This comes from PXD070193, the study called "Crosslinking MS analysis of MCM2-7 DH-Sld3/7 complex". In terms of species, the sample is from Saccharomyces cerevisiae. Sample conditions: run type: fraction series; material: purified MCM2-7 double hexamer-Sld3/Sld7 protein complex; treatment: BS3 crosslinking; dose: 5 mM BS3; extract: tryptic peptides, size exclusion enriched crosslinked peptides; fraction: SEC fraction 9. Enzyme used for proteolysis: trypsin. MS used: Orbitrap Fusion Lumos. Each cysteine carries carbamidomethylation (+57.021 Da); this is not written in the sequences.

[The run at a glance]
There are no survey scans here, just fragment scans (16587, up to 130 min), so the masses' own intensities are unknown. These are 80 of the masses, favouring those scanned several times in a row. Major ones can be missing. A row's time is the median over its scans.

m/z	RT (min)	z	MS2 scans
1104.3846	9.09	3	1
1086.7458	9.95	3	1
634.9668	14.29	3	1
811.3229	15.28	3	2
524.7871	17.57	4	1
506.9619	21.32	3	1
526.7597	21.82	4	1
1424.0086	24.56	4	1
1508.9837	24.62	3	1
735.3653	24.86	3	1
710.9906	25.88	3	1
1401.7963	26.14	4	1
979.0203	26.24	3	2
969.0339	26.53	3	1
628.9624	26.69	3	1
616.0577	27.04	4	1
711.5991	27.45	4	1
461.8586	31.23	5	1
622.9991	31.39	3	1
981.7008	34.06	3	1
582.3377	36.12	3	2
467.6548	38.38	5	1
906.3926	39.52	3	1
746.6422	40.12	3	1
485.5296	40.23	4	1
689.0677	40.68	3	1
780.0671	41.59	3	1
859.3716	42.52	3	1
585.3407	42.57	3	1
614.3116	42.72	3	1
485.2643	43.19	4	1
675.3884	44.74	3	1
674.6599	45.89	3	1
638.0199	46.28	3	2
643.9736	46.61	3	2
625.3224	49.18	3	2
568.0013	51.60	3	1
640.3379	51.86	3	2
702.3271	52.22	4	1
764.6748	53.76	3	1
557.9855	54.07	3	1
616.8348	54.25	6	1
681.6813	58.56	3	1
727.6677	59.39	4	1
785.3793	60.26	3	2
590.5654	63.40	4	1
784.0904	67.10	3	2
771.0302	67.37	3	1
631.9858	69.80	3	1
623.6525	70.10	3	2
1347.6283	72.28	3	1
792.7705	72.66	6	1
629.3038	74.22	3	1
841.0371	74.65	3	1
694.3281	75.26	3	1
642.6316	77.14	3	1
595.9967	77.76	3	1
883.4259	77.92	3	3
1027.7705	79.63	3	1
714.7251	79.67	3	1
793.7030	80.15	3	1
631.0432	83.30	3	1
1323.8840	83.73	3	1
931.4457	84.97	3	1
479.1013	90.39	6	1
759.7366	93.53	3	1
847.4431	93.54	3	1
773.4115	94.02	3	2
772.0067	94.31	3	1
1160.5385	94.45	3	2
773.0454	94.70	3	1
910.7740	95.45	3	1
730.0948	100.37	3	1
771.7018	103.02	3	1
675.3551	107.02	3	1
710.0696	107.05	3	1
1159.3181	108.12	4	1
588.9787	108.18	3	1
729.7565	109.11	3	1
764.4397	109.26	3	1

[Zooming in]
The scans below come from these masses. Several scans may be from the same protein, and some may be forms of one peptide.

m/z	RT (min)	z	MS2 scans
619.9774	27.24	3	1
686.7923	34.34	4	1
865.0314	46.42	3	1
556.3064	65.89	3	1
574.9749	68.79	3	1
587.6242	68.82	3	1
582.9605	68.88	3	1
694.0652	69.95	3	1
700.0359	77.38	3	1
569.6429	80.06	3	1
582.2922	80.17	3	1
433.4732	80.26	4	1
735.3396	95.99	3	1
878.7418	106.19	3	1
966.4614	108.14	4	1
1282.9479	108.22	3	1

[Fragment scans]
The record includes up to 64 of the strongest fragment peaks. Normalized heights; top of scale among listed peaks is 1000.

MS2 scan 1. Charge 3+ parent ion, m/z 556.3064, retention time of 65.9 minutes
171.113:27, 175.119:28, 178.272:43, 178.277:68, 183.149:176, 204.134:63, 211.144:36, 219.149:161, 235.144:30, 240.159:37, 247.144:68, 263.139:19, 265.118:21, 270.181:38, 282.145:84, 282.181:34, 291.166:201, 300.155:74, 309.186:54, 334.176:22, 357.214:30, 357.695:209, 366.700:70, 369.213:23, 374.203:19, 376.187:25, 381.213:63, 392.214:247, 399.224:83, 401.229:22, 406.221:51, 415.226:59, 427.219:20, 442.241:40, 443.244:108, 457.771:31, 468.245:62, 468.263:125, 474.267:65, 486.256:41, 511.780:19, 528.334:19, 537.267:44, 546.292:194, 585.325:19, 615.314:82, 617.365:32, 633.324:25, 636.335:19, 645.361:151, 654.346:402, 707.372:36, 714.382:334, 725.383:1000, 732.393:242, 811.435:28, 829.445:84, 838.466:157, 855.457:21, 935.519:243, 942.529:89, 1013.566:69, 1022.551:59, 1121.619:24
Fragment ions:
| m/z | ion |
|---|---|
| 204.134 | y2 |
| 291.166 | y3 |
| 392.214 | y4 |
| 654.346 | y6 |
| 725.383 | y7 |
| 838.466 | y8 |
| 935.519 | y9 |
| 468.263 | y9(2+) |
| 1022.551 | y10 |
| 511.780 | y10(2+) |
| 1121.619 | y11 |
| 247.144 | b2 |
| 376.187 | b3 |
| 546.292 | b4 |
| 645.361 | b5 |
| 732.393 | b6 |
| 366.700 | b6(2+) |
| 829.445 | b7 |
| 415.226 | b7(2+) |
| 942.529 | b8 |
| 1013.566 | b9 |
| 374.203 | y4-H2O |
| 537.267 | y5-H2O |
| 636.335 | y6-H2O |
| 707.372 | y7-H2O |
| 714.382 | b6-H2O |
| 357.695 | b6-H2O(2+) |
| 811.435 | b7-H2O |
| 406.221 | b7-H2O(2+) |
| 219.149 | a2 |
| 617.365 | a5 |
| 171.113 | internal AV |
| 183.149 | internal PI-CO |
| 211.144 | internal PI |
| 235.144 | internal VY-CO |
| 263.139 | internal VY |
| 265.118 | internal YT |
| 270.181 | internal K(+42.01)V |
| 282.145 | internal EK(+42.01)-H2O |
| 282.181 | internal PIA |
| 300.155 | internal EK(+42.01) |
| 334.176 | internal AVY |
| 357.214 | internal K(+42.01)VS |
| 369.213 | internal SPIA |
| 381.213 | internal VEK(+42.01)-H2O |
| 399.224 | internal VEK(+42.01) |
| 486.256 | internal EK(+42.01)VS |
Best candidate: FVEK(+42.01)VSPIAVYTSGK
Confidence: very likely, 85%
Protein: Minichromosome maintenance protein 5 (MCM5, P29496)

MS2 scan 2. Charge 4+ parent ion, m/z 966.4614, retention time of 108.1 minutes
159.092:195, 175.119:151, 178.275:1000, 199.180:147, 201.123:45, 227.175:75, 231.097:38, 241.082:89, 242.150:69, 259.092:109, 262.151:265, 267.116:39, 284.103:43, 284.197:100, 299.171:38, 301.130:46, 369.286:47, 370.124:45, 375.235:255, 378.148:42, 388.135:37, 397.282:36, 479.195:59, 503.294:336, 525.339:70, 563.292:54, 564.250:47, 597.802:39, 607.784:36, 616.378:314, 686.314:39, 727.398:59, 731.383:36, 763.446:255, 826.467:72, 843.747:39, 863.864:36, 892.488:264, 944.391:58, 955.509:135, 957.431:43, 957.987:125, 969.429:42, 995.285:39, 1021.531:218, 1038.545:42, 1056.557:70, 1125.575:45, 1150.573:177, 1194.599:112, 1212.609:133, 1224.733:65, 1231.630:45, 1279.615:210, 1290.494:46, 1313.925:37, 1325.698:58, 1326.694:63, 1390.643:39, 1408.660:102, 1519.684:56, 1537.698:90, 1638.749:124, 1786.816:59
Fragment ions:
| m/z | ion |
|---|---|
| 175.119 | y1 |
| 262.151 | y2 |
| 375.235 | y3 |
| 503.294 | y4 |
| 616.378 | y5 |
| 763.446 | y6 |
| 892.488 | y7 |
| 1021.531 | y8 |
| 1150.573 | y9 |
| 1279.615 | y10 |
| 1408.660 | y11 |
| 1537.698 | y12 |
| 1638.749 | y13 |
| 227.175 | b2 |
| 284.197 | b3 |
| 397.282 | b4 |
| 525.339 | b5 |
| 727.398 | b7 |
| 826.467 | b8 |
| 955.509 | b9 |
| 1056.557 | b10 |
| 1390.643 | y11-H2O |
| 1519.684 | y12-H2O |
| 1038.545 | b10-H2O |
| 1125.575 | b11-H2O |
| 1212.609 | b12-H2O |
| 1325.698 | b13-H2O |
| 199.180 | a2 |
| 369.286 | a4 |
| 201.123 | internal SI |
| 231.097 | internal ET |
| 241.082 | internal EE-H2O |
| 242.150 | internal IQ |
| 259.092 | internal EE |
| 299.171 | internal GIQ |
| 301.130 | internal WN |
| 370.124 | internal EEE-H2O |
| 388.135 | internal EEE |
| 159.092 | imm. W |
| 1326.694 | b13-H2O 13C |
Best candidate: ILGIQSDVETSSIWNSVTM(+15.99)FTEEEEEEFLQLSR
Confidence: near certain, 98%
Protein: Minichromosome maintenance protein 5 (MCM5, P29496)

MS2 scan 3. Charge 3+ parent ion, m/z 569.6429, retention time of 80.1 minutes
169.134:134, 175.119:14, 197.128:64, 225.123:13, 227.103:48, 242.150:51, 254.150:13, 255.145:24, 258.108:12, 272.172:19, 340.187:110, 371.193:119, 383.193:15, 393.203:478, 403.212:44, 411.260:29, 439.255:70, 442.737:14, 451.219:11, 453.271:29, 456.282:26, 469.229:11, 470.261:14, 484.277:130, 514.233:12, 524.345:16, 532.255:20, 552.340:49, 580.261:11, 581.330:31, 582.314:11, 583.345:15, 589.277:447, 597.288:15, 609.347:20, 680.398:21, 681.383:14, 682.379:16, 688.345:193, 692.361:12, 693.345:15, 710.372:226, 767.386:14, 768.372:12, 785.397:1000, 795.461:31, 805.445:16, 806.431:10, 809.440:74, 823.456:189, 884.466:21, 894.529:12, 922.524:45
Fragment ions:
| m/z | ion |
|---|---|
| 175.119 | y1 |
| 272.172 | y2 |
| 403.212 | y3 |
| 532.255 | y4 |
| 589.277 | y5 |
| 688.345 | y6 |
| 785.397 | y7 |
| 393.203 | y7(2+) |
| 884.466 | y8 |
| 442.737 | y8(2+) |
| 242.150 | b2 |
| 371.193 | b3 |
| 484.277 | b4 |
| 581.330 | b5 |
| 710.372 | b6 |
| 823.456 | b7 |
| 922.524 | b8 |
| 255.145 | y2-NH3 |
| 767.386 | y7-H2O |
| 768.372 | y7-NH3 |
| 225.123 | b2-NH3 |
| 692.361 | b6-H2O |
| 693.345 | b6-NH3 |
| 805.445 | b7-H2O |
| 806.431 | b7-NH3 |
| 456.282 | a4 |
| 682.379 | a6 |
| 795.461 | a7 |
| 894.529 | a8 |
| 169.134 | internal VP-CO |
| 197.128 | internal VP |
| 227.103 | internal PE |
| 254.150 | internal PVG |
| 258.108 | internal QE |
| 340.187 | internal EIP |
| 383.193 | internal PVGE |
| 439.255 | internal PELV |
| 453.271 | internal IPEL |
| 469.229 | internal EIPE |
| 514.233 | internal PVGEM |
Best candidate: LQEIPELVPVGEMPR
Confidence: near certain, 99%
Protein: Minichromosome maintenance protein 5 (MCM5, P29496)

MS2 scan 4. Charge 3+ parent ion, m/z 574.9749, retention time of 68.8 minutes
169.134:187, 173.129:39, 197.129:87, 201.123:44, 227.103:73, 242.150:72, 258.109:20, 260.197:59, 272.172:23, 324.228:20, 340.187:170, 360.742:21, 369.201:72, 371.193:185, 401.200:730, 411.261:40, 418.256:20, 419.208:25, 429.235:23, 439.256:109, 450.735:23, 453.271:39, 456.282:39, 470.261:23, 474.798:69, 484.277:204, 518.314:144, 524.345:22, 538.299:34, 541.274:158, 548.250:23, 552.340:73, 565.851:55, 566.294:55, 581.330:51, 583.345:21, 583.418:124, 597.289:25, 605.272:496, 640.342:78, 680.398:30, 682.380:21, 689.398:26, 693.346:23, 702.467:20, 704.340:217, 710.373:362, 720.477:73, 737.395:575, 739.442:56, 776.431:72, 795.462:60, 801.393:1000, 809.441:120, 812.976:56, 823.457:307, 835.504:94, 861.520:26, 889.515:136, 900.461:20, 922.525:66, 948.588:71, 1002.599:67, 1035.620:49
Against scan 3, this peptide measures about 16.00 Da heavier. The peaks in common include scan 3's b2, b3, b4, b5, b6, b7, b8 and y2. Moved by the same mass: scan 3's y3 to 419.208, y4 to 548.250, y5 to 605.272, y6 to 704.340, y7 to 801.393.
Fragment ions:
| m/z | ion |
|---|---|
| 272.172 | y2 |
| 419.208 | y3 |
| 548.250 | y4 |
| 605.272 | y5 |
| 704.340 | y6 |
| 801.393 | y7 |
| 401.200 | y7(2+) |
| 900.461 | y8 |
| 450.735 | y8(2+) |
| 242.150 | b2 |
| 371.193 | b3 |
| 484.277 | b4 |
| 581.330 | b5 |
| 710.373 | b6 |
| 823.457 | b7 |
| 922.525 | b8 |
| 541.274 | y5-CH4SO |
| 640.342 | y6-CH4SO |
| 737.395 | y7-CH4SO |
| 369.201 | y7-CH4SO(2+) |
| 693.346 | b6-NH3 |
| 456.282 | a4 |
| 682.380 | a6 |
| 795.462 | a7 |
| 169.134 | internal VP-CO |
| 197.129 | internal VP |
| 227.103 | internal PE |
| 258.109 | internal QE |
| 340.187 | internal EIP |
| 439.256 | internal PELV |
| 453.271 | internal IPEL |
Best candidate: LQEIPELVPVGEM(+15.99)PR
Confidence: near certain, 99%
Protein: Minichromosome maintenance protein 5 (MCM5, P29496)

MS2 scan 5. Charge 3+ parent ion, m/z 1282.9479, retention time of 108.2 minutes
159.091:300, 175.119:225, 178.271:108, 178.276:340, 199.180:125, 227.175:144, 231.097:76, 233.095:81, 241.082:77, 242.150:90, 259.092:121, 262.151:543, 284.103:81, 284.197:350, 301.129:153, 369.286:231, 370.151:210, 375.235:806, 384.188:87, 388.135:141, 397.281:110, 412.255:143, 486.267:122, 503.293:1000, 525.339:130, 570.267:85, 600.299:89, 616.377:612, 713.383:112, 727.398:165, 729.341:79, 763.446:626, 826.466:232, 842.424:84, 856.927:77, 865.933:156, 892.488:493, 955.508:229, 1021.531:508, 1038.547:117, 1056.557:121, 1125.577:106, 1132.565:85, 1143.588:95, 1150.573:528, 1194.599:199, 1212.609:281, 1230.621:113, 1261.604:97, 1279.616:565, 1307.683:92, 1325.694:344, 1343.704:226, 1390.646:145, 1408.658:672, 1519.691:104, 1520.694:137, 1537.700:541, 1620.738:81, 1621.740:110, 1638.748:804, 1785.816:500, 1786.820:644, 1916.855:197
Relative to scan 2, the neutral mass is about 15.99 Da lighter. Shared peaks include scan 2's y6, y7, y8, y9, y10, y11, y12 and y13.
Fragment ions:
| m/z | ion |
|---|---|
| 175.119 | y1 |
| 262.151 | y2 |
| 375.235 | y3 |
| 503.293 | y4 |
| 616.377 | y5 |
| 763.446 | y6 |
| 892.488 | y7 |
| 1021.531 | y8 |
| 1150.573 | y9 |
| 1279.616 | y10 |
| 1408.658 | y11 |
| 1537.700 | y12 |
| 1638.748 | y13 |
| 1785.816 | y14 |
| 1916.855 | y15 |
| 227.175 | b2 |
| 284.197 | b3 |
| 397.281 | b4 |
| 525.339 | b5 |
| 727.398 | b7 |
| 826.466 | b8 |
| 955.508 | b9 |
| 1056.557 | b10 |
| 1143.588 | b11 |
| 1230.621 | b12 |
| 1343.704 | b13 |
| 486.267 | y4-NH3 |
| 1132.565 | y9-H2O |
| 1261.604 | y10-H2O |
| 1390.646 | y11-H2O |
| 1519.691 | y12-H2O |
| 1620.738 | y13-H2O |
| 1038.547 | b10-H2O |
| 1125.577 | b11-H2O |
| 1212.609 | b12-H2O |
| 1325.694 | b13-H2O |
| 199.180 | a2 |
| 369.286 | a4 |
| 231.097 | internal ET |
| 233.095 | internal TM |
| 241.082 | internal EE-H2O |
| 242.150 | internal IQ |
| 259.092 | internal EE |
| 301.129 | internal WN |
| 388.135 | internal EEE |
| 412.255 | internal LGIQ |
| 159.091 | imm. W |
| 1520.694 | y12-H2O 13C |
| 1621.740 | y13-H2O 13C |
| 1786.820 | y14 13C |
Best candidate: ILGIQSDVETSSIWNSVTMFTEEEEEEFLQLSR
Confidence: near certain, 99%
Protein: Minichromosome maintenance protein 5 (MCM5, P29496)

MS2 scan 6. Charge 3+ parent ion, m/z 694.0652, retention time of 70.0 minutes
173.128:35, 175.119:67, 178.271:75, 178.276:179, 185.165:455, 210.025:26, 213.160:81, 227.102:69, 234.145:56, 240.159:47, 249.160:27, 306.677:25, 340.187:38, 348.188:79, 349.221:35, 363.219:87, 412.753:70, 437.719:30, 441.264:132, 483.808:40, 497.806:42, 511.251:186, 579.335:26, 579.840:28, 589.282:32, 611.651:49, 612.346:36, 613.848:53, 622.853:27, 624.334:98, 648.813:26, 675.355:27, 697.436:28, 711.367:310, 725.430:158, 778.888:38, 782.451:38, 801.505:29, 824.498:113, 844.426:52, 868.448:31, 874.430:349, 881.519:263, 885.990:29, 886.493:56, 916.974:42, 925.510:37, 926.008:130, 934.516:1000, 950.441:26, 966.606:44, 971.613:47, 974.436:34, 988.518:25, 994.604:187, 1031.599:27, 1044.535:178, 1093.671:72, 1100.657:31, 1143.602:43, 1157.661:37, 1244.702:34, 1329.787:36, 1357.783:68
Fragment ions:
| m/z | ion |
|---|---|
| 234.145 | y2 |
| 348.188 | y3 |
| 511.251 | y4 |
| 624.334 | y5 |
| 711.367 | y6 |
| 874.430 | y7 |
| 437.719 | y7(2+) |
| 1044.535 | y9 |
| 1143.602 | y10 |
| 885.990 | y16(2+) |
| 934.516 | y17(2+) |
| 213.160 | b2 |
| 824.498 | b8 |
| 412.753 | b8(2+) |
| 1093.671 | b11 |
| 925.510 | y17-H2O(2+) |
| 926.008 | y17-NH3(2+) |
| 349.221 | b4-H2O |
| 185.165 | a2 |
| 612.346 | internal PGTRVT |
| 886.493 | y16(2+) 13C |
Best candidate: VIPGTRVTIVGIYSIYNSK
Confidence: near certain, 98%
Protein: Minichromosome maintenance protein 5 (MCM5, P29496)

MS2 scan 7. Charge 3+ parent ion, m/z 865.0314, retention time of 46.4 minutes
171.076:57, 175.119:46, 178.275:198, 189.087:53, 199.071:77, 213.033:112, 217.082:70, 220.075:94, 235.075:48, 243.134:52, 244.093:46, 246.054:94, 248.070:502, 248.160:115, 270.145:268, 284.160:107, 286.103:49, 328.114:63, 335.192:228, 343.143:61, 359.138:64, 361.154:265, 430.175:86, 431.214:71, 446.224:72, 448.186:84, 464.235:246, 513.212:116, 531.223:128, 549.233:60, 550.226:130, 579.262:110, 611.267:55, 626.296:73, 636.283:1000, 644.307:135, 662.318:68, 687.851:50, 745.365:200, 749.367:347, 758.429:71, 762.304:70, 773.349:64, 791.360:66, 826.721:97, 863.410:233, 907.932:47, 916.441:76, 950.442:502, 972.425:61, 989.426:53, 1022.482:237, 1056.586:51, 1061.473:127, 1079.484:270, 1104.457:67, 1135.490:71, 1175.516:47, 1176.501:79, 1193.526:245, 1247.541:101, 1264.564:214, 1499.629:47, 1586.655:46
Fragment ions: no ion series assigned
Best candidate: no peptide assigned

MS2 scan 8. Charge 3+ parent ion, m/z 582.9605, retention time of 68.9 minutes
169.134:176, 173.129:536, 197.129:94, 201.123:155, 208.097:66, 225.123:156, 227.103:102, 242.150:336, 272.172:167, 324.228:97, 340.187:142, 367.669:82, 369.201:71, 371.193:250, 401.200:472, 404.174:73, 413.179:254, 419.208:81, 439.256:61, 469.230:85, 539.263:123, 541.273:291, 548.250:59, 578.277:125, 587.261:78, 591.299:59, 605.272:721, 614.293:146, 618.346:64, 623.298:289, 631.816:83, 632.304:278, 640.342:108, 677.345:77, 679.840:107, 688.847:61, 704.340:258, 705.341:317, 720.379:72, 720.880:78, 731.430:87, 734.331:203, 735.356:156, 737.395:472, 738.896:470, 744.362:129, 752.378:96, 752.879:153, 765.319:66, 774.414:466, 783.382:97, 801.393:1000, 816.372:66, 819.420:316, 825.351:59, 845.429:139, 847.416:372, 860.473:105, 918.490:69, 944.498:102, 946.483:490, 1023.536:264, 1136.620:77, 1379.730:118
Relative to scan 4, this peptide measures about 23.96 Da heavier. Shared peaks include scan 4's b3, y2, y3, y4, y5, y6, y7 and y7(2+). Moved by the same mass: scan 4's b6 to 734.331, b7 to 847.416, b8 to 946.483.
Fragment ions:
| m/z | ion |
|---|---|
| 272.172 | y2 |
| 419.208 | y3 |
| 548.250 | y4 |
| 605.272 | y5 |
| 704.340 | y6 |
| 801.393 | y7 |
| 401.200 | y7(2+) |
| 632.304 | y11(2+) |
| 688.847 | y12(2+) |
| 242.150 | b2 |
| 371.193 | b3 |
| 734.331 | b6 |
| 847.416 | b7 |
| 946.483 | b8 |
| 541.273 | y5-CH4SO |
| 587.261 | y5-H2O |
| 640.342 | y6-CH4SO |
| 737.395 | y7-CH4SO |
| 783.382 | y7-H2O |
| 369.201 | y7-CH4SO(2+) |
| 623.298 | y11-H2O(2+) |
| 679.840 | y12-H2O(2+) |
| 744.362 | y13-H2O(2+) |
| 225.123 | b2-NH3 |
| 819.420 | a7 |
| 918.490 | a8 |
| 169.134 | internal VP-CO |
| 197.129 | internal VP |
| 340.187 | internal EIP |
Best candidate: LQEIPELVPVGEM(+15.99)PR with an aluminium ion in place of three protons (+23.958 Da) (unlocalised)
Confidence: very likely, 90%
Protein: Minichromosome maintenance protein 5 (MCM5, P29496)

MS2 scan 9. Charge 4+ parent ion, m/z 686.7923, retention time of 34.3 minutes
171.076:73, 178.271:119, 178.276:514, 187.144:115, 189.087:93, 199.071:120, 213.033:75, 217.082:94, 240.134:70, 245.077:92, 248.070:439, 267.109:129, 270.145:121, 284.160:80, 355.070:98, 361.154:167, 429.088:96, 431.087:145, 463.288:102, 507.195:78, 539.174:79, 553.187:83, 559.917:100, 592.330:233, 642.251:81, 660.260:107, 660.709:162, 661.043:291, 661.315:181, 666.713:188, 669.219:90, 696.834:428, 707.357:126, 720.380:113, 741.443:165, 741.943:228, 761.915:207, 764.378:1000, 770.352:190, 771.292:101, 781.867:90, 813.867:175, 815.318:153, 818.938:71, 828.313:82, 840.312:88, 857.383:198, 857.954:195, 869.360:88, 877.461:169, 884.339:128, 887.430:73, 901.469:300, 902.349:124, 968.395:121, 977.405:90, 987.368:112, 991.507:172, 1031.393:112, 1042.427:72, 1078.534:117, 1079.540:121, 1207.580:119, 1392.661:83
Fragment ions:
| m/z | ion |
|---|---|
| 463.288 | y4 |
| 592.330 | y5 |
| 707.357 | y6 |
| 764.378 | y7 |
| 877.461 | y8 |
| 991.507 | y9 |
| 1078.534 | y10 |
| 1207.580 | y11 |
| 661.315 | y12(2+) |
| 1392.661 | y13 |
| 696.834 | y13(2+) |
| 770.352 | y14(2+) |
| 813.867 | y15(2+) |
| 857.383 | y16(2+) |
| 248.070 | b2 |
| 361.154 | b3 |
| 815.318 | b7 |
| 902.349 | b8 |
| 1031.393 | b9 |
| 781.867 | y15-CH4SO(2+) |
| 884.339 | b8-H2O |
| 171.076 | internal ST-H2O |
| 189.087 | internal ST |
| 199.071 | internal SE-H2O |
| 217.082 | internal SE |
| 245.077 | internal DE |
| 1079.540 | y10 13C |
Best candidate: SCLSTIESESSM(+15.99)ANESNIGDESTKK and an aluminium ion in place of three protons (+23.958 Da), position not fixed by the fragments
Confidence: very likely, 90%
Protein: Minichromosome maintenance protein 5 (MCM5, P29496)

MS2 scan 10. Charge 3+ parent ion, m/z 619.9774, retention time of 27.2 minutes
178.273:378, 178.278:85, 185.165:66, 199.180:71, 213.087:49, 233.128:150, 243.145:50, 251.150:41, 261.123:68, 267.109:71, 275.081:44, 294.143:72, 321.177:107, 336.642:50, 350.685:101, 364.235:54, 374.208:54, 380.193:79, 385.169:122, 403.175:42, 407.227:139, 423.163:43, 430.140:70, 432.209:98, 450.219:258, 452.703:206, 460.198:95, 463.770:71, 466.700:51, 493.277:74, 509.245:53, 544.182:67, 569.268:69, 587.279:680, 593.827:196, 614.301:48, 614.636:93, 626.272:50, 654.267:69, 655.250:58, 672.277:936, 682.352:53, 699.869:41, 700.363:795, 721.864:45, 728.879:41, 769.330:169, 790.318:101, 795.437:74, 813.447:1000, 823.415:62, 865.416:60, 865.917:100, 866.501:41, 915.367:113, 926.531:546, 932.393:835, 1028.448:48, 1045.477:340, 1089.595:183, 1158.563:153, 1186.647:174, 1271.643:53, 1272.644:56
Fragment ions:
| m/z | ion |
|---|---|
| 321.177 | y3 |
| 450.219 | y4 |
| 587.279 | y5 |
| 294.143 | y5(2+) |
| 700.363 | y6 |
| 350.685 | y6(2+) |
| 813.447 | y7 |
| 407.227 | y7(2+) |
| 926.531 | y8 |
| 463.770 | y8(2+) |
| 1089.595 | y9 |
| 1186.647 | y10 |
| 593.827 | y10(2+) |
| 699.869 | y12(2+) |
| 865.416 | y15(2+) |
| 243.145 | b2 |
| 403.175 | b3 |
| 460.198 | b4 |
| 672.277 | b6 |
| 336.642 | b6(2+) |
| 769.330 | b7 |
| 385.169 | b7(2+) |
| 932.393 | b8 |
| 466.700 | b8(2+) |
| 1045.477 | b9 |
| 1158.563 | b10 |
| 1271.643 | b11 |
| 432.209 | y4-H2O |
| 569.268 | y5-H2O |
| 682.352 | y6-H2O |
| 795.437 | y7-H2O |
| 654.267 | b6-H2O |
| 655.250 | b6-NH3 |
| 915.367 | b8-NH3 |
| 1028.448 | b9-NH3 |
| 614.301 | p-NH3(3+) |
| 213.087 | internal PD |
| 233.128 | internal PY-CO |
| 251.150 | internal IH |
| 261.123 | internal PY |
| 267.109 | internal HE |
| 275.081 | internal NC |
| 364.235 | internal IIH |
| 374.208 | internal PYI |
| 380.193 | internal IHE |
| 430.140 | internal CGPD |
| 493.277 | internal IIHE |
| 614.636 | p-NH3(3+) 13C |
| 865.917 | y15(2+) 13C |
| 1272.644 | b11 13C |
Best candidate: KNCGPDPYIIIHESSK
Confidence: near certain, 99%
Protein: Minichromosome maintenance protein 5 (MCM5, P29496)

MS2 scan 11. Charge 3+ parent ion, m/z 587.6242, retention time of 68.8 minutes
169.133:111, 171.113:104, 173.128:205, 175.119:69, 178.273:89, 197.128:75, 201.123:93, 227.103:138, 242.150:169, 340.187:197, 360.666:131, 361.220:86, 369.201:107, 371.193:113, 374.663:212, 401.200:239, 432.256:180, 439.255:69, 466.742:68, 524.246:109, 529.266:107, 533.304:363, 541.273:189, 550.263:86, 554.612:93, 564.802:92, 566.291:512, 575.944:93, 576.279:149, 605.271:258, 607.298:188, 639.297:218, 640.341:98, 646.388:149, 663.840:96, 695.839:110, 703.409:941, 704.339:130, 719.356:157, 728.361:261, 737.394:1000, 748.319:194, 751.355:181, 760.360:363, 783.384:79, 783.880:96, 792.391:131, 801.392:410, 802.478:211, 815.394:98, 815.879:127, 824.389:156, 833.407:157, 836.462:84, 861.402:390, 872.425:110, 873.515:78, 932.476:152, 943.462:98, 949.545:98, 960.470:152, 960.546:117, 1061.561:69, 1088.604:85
Relative to scan 4, the neutral mass is about 37.95 Da heavier. The peaks in common include that scan's b2, b3, y5, y6, y7 and y7(2+). Moved by the same mass: that scan's b6 to 748.319, b7 to 861.402, b8 to 960.470.
Fragment ions:
| m/z | ion |
|---|---|
| 175.119 | y1 |
| 605.271 | y5 |
| 704.339 | y6 |
| 801.392 | y7 |
| 401.200 | y7(2+) |
| 639.297 | y11(2+) |
| 695.839 | y12(2+) |
| 760.360 | y13(2+) |
| 824.389 | y14(2+) |
| 242.150 | b2 |
| 371.193 | b3 |
| 748.319 | b6 |
| 861.402 | b7 |
| 960.470 | b8 |
| 541.273 | y5-CH4SO |
| 640.341 | y6-CH4SO |
| 737.394 | y7-CH4SO |
| 783.384 | y7-H2O |
| 369.201 | y7-CH4SO(2+) |
| 836.462 | y8-CH4SO |
| 949.545 | y9-CH4SO |
| 607.298 | y11-CH4SO(2+) |
| 663.840 | y12-CH4SO(2+) |
| 728.361 | y13-CH4SO(2+) |
| 751.355 | y13-H2O(2+) |
| 792.391 | y14-CH4SO(2+) |
| 815.879 | y14-NH3(2+) |
| 833.407 | a7 |
| 932.476 | a8 |
| 566.291 | p-CH4SO(3+) |
| 340.187 | internal EIP |
Best candidate: LQEIPELVPVGEM(+15.99)PR, carrying a calcium ion in place of two protons (+37.947 Da) at an undetermined site
Confidence: very likely, 85%
Protein: Minichromosome maintenance protein 5 (MCM5, P29496)

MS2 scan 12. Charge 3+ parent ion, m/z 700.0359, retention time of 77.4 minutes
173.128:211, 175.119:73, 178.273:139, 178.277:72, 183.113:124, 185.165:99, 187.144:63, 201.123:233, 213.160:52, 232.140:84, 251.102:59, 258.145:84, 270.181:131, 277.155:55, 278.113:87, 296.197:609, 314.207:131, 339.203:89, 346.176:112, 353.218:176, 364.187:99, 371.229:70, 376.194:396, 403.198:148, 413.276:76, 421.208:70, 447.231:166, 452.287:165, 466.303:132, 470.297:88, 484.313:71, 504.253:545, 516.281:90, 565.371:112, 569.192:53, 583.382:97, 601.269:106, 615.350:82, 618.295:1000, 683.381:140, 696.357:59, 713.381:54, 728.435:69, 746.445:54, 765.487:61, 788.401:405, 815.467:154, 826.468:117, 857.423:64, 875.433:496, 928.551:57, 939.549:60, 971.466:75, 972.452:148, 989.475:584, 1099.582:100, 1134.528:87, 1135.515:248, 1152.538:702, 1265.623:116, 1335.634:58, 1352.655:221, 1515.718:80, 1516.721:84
Fragment ions:
| m/z | ion |
|---|---|
| 175.119 | y1 |
| 232.140 | y2 |
| 376.194 | y4 |
| 447.231 | y5 |
| 504.253 | y6 |
| 618.295 | y7 |
| 788.401 | y8 |
| 875.433 | y9 |
| 989.475 | y10 |
| 1152.538 | y11 |
| 1265.623 | y12 |
| 1352.655 | y13 |
| 1515.718 | y14 |
| 201.123 | b2 |
| 314.207 | b3 |
| 413.276 | b4 |
| 470.297 | b5 |
| 583.382 | b6 |
| 746.445 | b7 |
| 601.269 | y7-NH3 |
| 857.423 | y9-H2O |
| 971.466 | y10-H2O |
| 972.452 | y10-NH3 |
| 1134.528 | y11-H2O |
| 1135.515 | y11-NH3 |
| 1335.634 | y13-NH3 |
| 183.113 | b2-H2O |
| 296.197 | b3-H2O |
| 452.287 | b5-H2O |
| 565.371 | b6-H2O |
| 728.435 | b7-H2O |
| 815.467 | b8-H2O |
| 928.551 | b9-H2O |
| 173.128 | a2 |
| 185.165 | internal IV-CO |
| 213.160 | internal IV |
| 251.102 | internal YS |
| 258.145 | internal SK(+42.01) |
| 270.181 | internal IVG |
| 277.155 | internal IY |
| 278.113 | internal YN |
| 346.176 | internal IYS-H2O |
| 364.187 | internal IYS |
| 371.229 | internal TIVG |
| 421.208 | internal GIYS |
| 1516.721 | y14 13C |
Best candidate: VTIVGIYSIYNSK(+42.01)NGAGSGR
Confidence: very likely, 90%
Protein: Minichromosome maintenance protein 5 (MCM5, P29496)

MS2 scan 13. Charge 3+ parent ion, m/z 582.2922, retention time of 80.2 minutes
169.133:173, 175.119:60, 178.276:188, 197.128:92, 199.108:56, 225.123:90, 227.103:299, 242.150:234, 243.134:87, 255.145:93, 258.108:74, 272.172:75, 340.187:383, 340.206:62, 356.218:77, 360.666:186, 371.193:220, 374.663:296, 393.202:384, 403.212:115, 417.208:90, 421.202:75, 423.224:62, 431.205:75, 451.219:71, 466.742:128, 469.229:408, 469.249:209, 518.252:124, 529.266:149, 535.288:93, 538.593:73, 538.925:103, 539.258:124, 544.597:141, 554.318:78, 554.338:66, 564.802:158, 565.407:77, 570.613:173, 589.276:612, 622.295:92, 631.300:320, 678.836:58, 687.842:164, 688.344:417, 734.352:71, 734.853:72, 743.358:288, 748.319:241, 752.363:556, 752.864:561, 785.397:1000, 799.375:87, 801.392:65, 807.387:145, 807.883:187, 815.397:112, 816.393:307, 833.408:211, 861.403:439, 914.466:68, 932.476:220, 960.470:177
Relative to scan 11, the neutral mass is about 16.00 Da lighter. Shared peaks include that scan's b2, b3, b6, b7, b8 and y1. Moved by the same mass, divided by the ion's charge: scan 11's y5 to 589.276, y6 to 688.344, y7 to 785.397, y7(2+) to 393.202, y11(2+) to 631.300.
Fragment ions:
| m/z | ion |
|---|---|
| 175.119 | y1 |
| 272.172 | y2 |
| 403.212 | y3 |
| 589.276 | y5 |
| 688.344 | y6 |
| 785.397 | y7 |
| 393.202 | y7(2+) |
| 631.300 | y11(2+) |
| 687.842 | y12(2+) |
| 752.363 | y13(2+) |
| 816.393 | y14(2+) |
| 544.597 | y14(3+) |
| 242.150 | b2 |
| 371.193 | b3 |
| 748.319 | b6 |
| 861.403 | b7 |
| 960.470 | b8 |
| 255.145 | y2-NH3 |
| 622.295 | y11-H2O(2+) |
| 678.836 | y12-H2O(2+) |
| 743.358 | y13-H2O(2+) |
| 807.387 | y14-H2O(2+) |
| 807.883 | y14-NH3(2+) |
| 225.123 | b2-NH3 |
| 833.408 | a7 |
| 932.476 | a8 |
| 169.133 | internal VP-CO |
| 197.128 | internal VP |
| 243.134 | internal EI |
| 258.108 | internal QE |
| 340.187 | internal EIP |
| 752.864 | y13(2+) 13C |
Best candidate: LQEIPELVPVGEMPR with a calcium ion in place of two protons (+37.947 Da) (unlocalised)
Confidence: very likely, 90%
Protein: Minichromosome maintenance protein 5 (MCM5, P29496)

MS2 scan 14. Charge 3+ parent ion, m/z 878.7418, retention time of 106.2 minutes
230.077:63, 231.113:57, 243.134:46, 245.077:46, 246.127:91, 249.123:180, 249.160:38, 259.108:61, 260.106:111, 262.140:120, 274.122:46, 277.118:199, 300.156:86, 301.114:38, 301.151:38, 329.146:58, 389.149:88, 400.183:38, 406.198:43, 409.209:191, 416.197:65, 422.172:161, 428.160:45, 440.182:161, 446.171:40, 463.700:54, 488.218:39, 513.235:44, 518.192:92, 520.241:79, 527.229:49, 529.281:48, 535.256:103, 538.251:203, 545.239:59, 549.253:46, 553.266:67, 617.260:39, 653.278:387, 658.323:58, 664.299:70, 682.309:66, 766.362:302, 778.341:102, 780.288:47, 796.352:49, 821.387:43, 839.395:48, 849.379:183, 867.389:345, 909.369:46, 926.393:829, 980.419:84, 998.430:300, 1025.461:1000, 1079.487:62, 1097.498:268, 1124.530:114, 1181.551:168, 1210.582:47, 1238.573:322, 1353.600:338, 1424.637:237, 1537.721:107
Fragment ions:
| m/z | ion |
|---|---|
| 262.140 | y2 |
| 409.209 | y3 |
| 538.251 | y4 |
| 653.278 | y5 |
| 766.362 | y6 |
| 926.393 | y7 |
| 463.700 | y7(2+) |
| 1025.461 | y8 |
| 513.235 | y8(2+) |
| 1124.530 | y9 |
| 1181.551 | y10 |
| 1238.573 | y11 |
| 1353.600 | y12 |
| 1424.637 | y13 |
| 1537.721 | y14 |
| 277.118 | b2 |
| 440.182 | b3 |
| 553.266 | b4 |
| 682.309 | b5 |
| 796.352 | b7 |
| 867.389 | b8 |
| 998.430 | b9 |
| 1097.498 | b10 |
| 1210.582 | b11 |
| 520.241 | y4-H2O |
| 909.369 | y7-NH3 |
| 259.108 | b2-H2O |
| 422.172 | b3-H2O |
| 535.256 | b4-H2O |
| 664.299 | b5-H2O |
| 778.341 | b7-H2O |
| 849.379 | b8-H2O |
| 980.419 | b9-H2O |
| 1079.487 | b10-H2O |
| 249.123 | a2 |
| 839.395 | a8 |
| 230.077 | internal DGG |
| 243.134 | internal LE |
| 245.077 | internal DE |
| 246.127 | internal CI-CO |
| 260.106 | internal VC |
| 274.122 | internal CI |
| 300.156 | internal LEG |
| 301.114 | internal ADGG |
| 329.146 | internal DGGV |
| 389.149 | internal CID |
| 406.198 | internal YLE |
| 416.197 | internal GVVC |
| 488.218 | internal VCID |
| 518.192 | internal CIDE |
Best candidate: EFYLEGGAMVLADGGVVCIDEFDK
Confidence: near certain, 99%
Protein: Minichromosome maintenance protein 5 (MCM5, P29496)

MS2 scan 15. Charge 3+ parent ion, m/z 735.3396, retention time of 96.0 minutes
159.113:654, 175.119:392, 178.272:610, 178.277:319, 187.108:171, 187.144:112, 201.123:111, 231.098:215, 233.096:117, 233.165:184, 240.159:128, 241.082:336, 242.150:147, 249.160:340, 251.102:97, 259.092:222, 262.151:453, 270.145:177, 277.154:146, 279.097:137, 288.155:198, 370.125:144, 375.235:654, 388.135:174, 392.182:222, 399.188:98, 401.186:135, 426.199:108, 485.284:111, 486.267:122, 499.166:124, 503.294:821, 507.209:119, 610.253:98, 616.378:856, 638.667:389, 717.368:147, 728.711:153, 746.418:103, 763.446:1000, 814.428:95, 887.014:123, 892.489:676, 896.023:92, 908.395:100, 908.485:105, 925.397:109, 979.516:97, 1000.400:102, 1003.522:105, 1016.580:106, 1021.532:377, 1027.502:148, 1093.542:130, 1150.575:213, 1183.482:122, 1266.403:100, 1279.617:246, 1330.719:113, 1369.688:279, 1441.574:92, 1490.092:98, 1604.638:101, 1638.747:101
Against scan 5, the neutral mass is about 1642.82 Da lighter. Recurring here: that scan's y4, y5, y6, y7, y8, y9, y10 and y13.
Fragment ions:
| m/z | ion |
|---|---|
| 175.119 | y1 |
| 262.151 | y2 |
| 375.235 | y3 |
| 503.294 | y4 |
| 616.378 | y5 |
| 763.446 | y6 |
| 892.489 | y7 |
| 1021.532 | y8 |
| 1150.575 | y9 |
| 1279.617 | y10 |
| 1638.747 | y13 |
| 187.108 | b2 |
| 288.155 | b3 |
| 925.397 | b8 |
| 1183.482 | b10 |
| 1441.574 | b12 |
| 485.284 | y4-H2O |
| 486.267 | y4-NH3 |
| 746.418 | y6-NH3 |
| 1003.522 | y8-H2O |
| 270.145 | b3-H2O |
| 401.186 | b4-H2O |
| 159.113 | a2 |
| 201.123 | internal VT |
| 231.098 | internal TE |
| 233.096 | internal TM |
| 241.082 | internal EE-H2O |
| 242.150 | internal LQ |
| 259.092 | internal EE |
| 370.125 | internal EEE-H2O |
| 388.135 | internal EEE |
| 507.209 | internal FTEE |
Best candidate: SVTMFTEEEEEEFLQLSR
Confidence: near certain, 99%
Protein: Minichromosome maintenance protein 5 (MCM5, P29496)

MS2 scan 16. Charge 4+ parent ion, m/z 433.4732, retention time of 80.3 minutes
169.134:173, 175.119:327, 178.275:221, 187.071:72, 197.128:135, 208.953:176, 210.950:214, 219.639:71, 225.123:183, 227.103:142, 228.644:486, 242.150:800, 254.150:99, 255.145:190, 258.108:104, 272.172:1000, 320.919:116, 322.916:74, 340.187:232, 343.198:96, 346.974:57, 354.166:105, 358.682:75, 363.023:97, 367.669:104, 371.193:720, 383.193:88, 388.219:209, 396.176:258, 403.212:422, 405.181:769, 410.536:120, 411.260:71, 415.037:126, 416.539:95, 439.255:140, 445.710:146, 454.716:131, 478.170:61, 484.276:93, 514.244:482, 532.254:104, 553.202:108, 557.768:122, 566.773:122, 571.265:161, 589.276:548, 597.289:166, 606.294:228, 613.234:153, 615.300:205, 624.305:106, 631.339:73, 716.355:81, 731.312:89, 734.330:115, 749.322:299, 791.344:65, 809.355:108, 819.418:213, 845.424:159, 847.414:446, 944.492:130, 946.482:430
Relative to scan 8, the neutral mass is about 16.00 Da lighter. Recurring here: that scan's b2, b3, b6, b7, b8 and y2. Moved by the same mass, divided by the ion's charge: scan 8's y3 to 403.212, y4 to 532.254, y5 to 589.276, y11(2+) to 624.305.
Fragment ions:
| m/z | ion |
|---|---|
| 175.119 | y1 |
| 272.172 | y2 |
| 403.212 | y3 |
| 532.254 | y4 |
| 589.276 | y5 |
| 624.305 | y11(2+) |
| 242.150 | b2 |
| 371.193 | b3 |
| 484.276 | b4 |
| 734.330 | b6 |
| 847.414 | b7 |
| 946.482 | b8 |
| 255.145 | y2-NH3 |
| 514.244 | y4-H2O |
| 571.265 | y5-H2O |
| 566.773 | y10-H2O(2+) |
| 615.300 | y11-H2O(2+) |
| 225.123 | b2-NH3 |
| 354.166 | b3-NH3 |
| 343.198 | a3 |
| 819.418 | a7 |
| 169.134 | internal VP-CO |
| 187.071 | internal GE |
| 197.128 | internal VP |
| 254.150 | internal PVG |
| 258.108 | internal QE |
| 340.187 | internal EIP |
| 383.193 | internal PVGE |
Best candidate: LQEIPELVPVGEMPR plus an aluminium ion in place of three protons (+23.958 Da), site not determined
Confidence: very likely, 90%
Protein: Minichromosome maintenance protein 5 (MCM5, P29496)

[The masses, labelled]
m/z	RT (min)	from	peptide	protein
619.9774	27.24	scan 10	KNCGPDPYIIIHESSK	MCM5
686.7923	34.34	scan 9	SCLSTIESESSM(+15.99)ANESNIGDESTKK with an aluminium ion in place of three protons (+23.958 Da); the site is not settled	MCM5
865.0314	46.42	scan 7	not assigned	-
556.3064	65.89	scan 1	FVEK(+42.01)VSPIAVYTSGK	MCM5
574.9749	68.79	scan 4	LQEIPELVPVGEM(+15.99)PR	MCM5
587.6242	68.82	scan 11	LQEIPELVPVGEM(+15.99)PR with a calcium ion in place of two protons (+37.947 Da); the site is not settled	MCM5
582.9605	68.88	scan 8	LQEIPELVPVGEM(+15.99)PR plus an aluminium ion in place of three protons (+23.958 Da), site not determined	MCM5
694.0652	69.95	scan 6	VIPGTRVTIVGIYSIYNSK	MCM5
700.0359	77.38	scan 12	VTIVGIYSIYNSK(+42.01)NGAGSGR	MCM5
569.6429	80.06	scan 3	LQEIPELVPVGEMPR	MCM5
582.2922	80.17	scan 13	LQEIPELVPVGEMPR and a calcium ion in place of two protons (+37.947 Da), position not fixed by the fragments	MCM5
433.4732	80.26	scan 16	LQEIPELVPVGEMPR, carrying an aluminium ion in place of three protons (+23.958 Da) at an undetermined site	MCM5
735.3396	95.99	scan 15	SVTMFTEEEEEEFLQLSR	MCM5
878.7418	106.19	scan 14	EFYLEGGAMVLADGGVVCIDEFDK	MCM5
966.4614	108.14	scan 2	ILGIQSDVETSSIWNSVTM(+15.99)FTEEEEEEFLQLSR	MCM5
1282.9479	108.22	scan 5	ILGIQSDVETSSIWNSVTMFTEEEEEEFLQLSR	MCM5

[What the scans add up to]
- Scans 1, 2, 3, 4, 5, 6, 8, 9, 10, 11, 12, 13, 14, 15 and 16: 9 peptides of Minichromosome maintenance protein 5 (MCM5, P29496). These scans cover residues 210-249, 258-272, 286-311, 330-362, 428-442 and 461-484 of its 775 residues.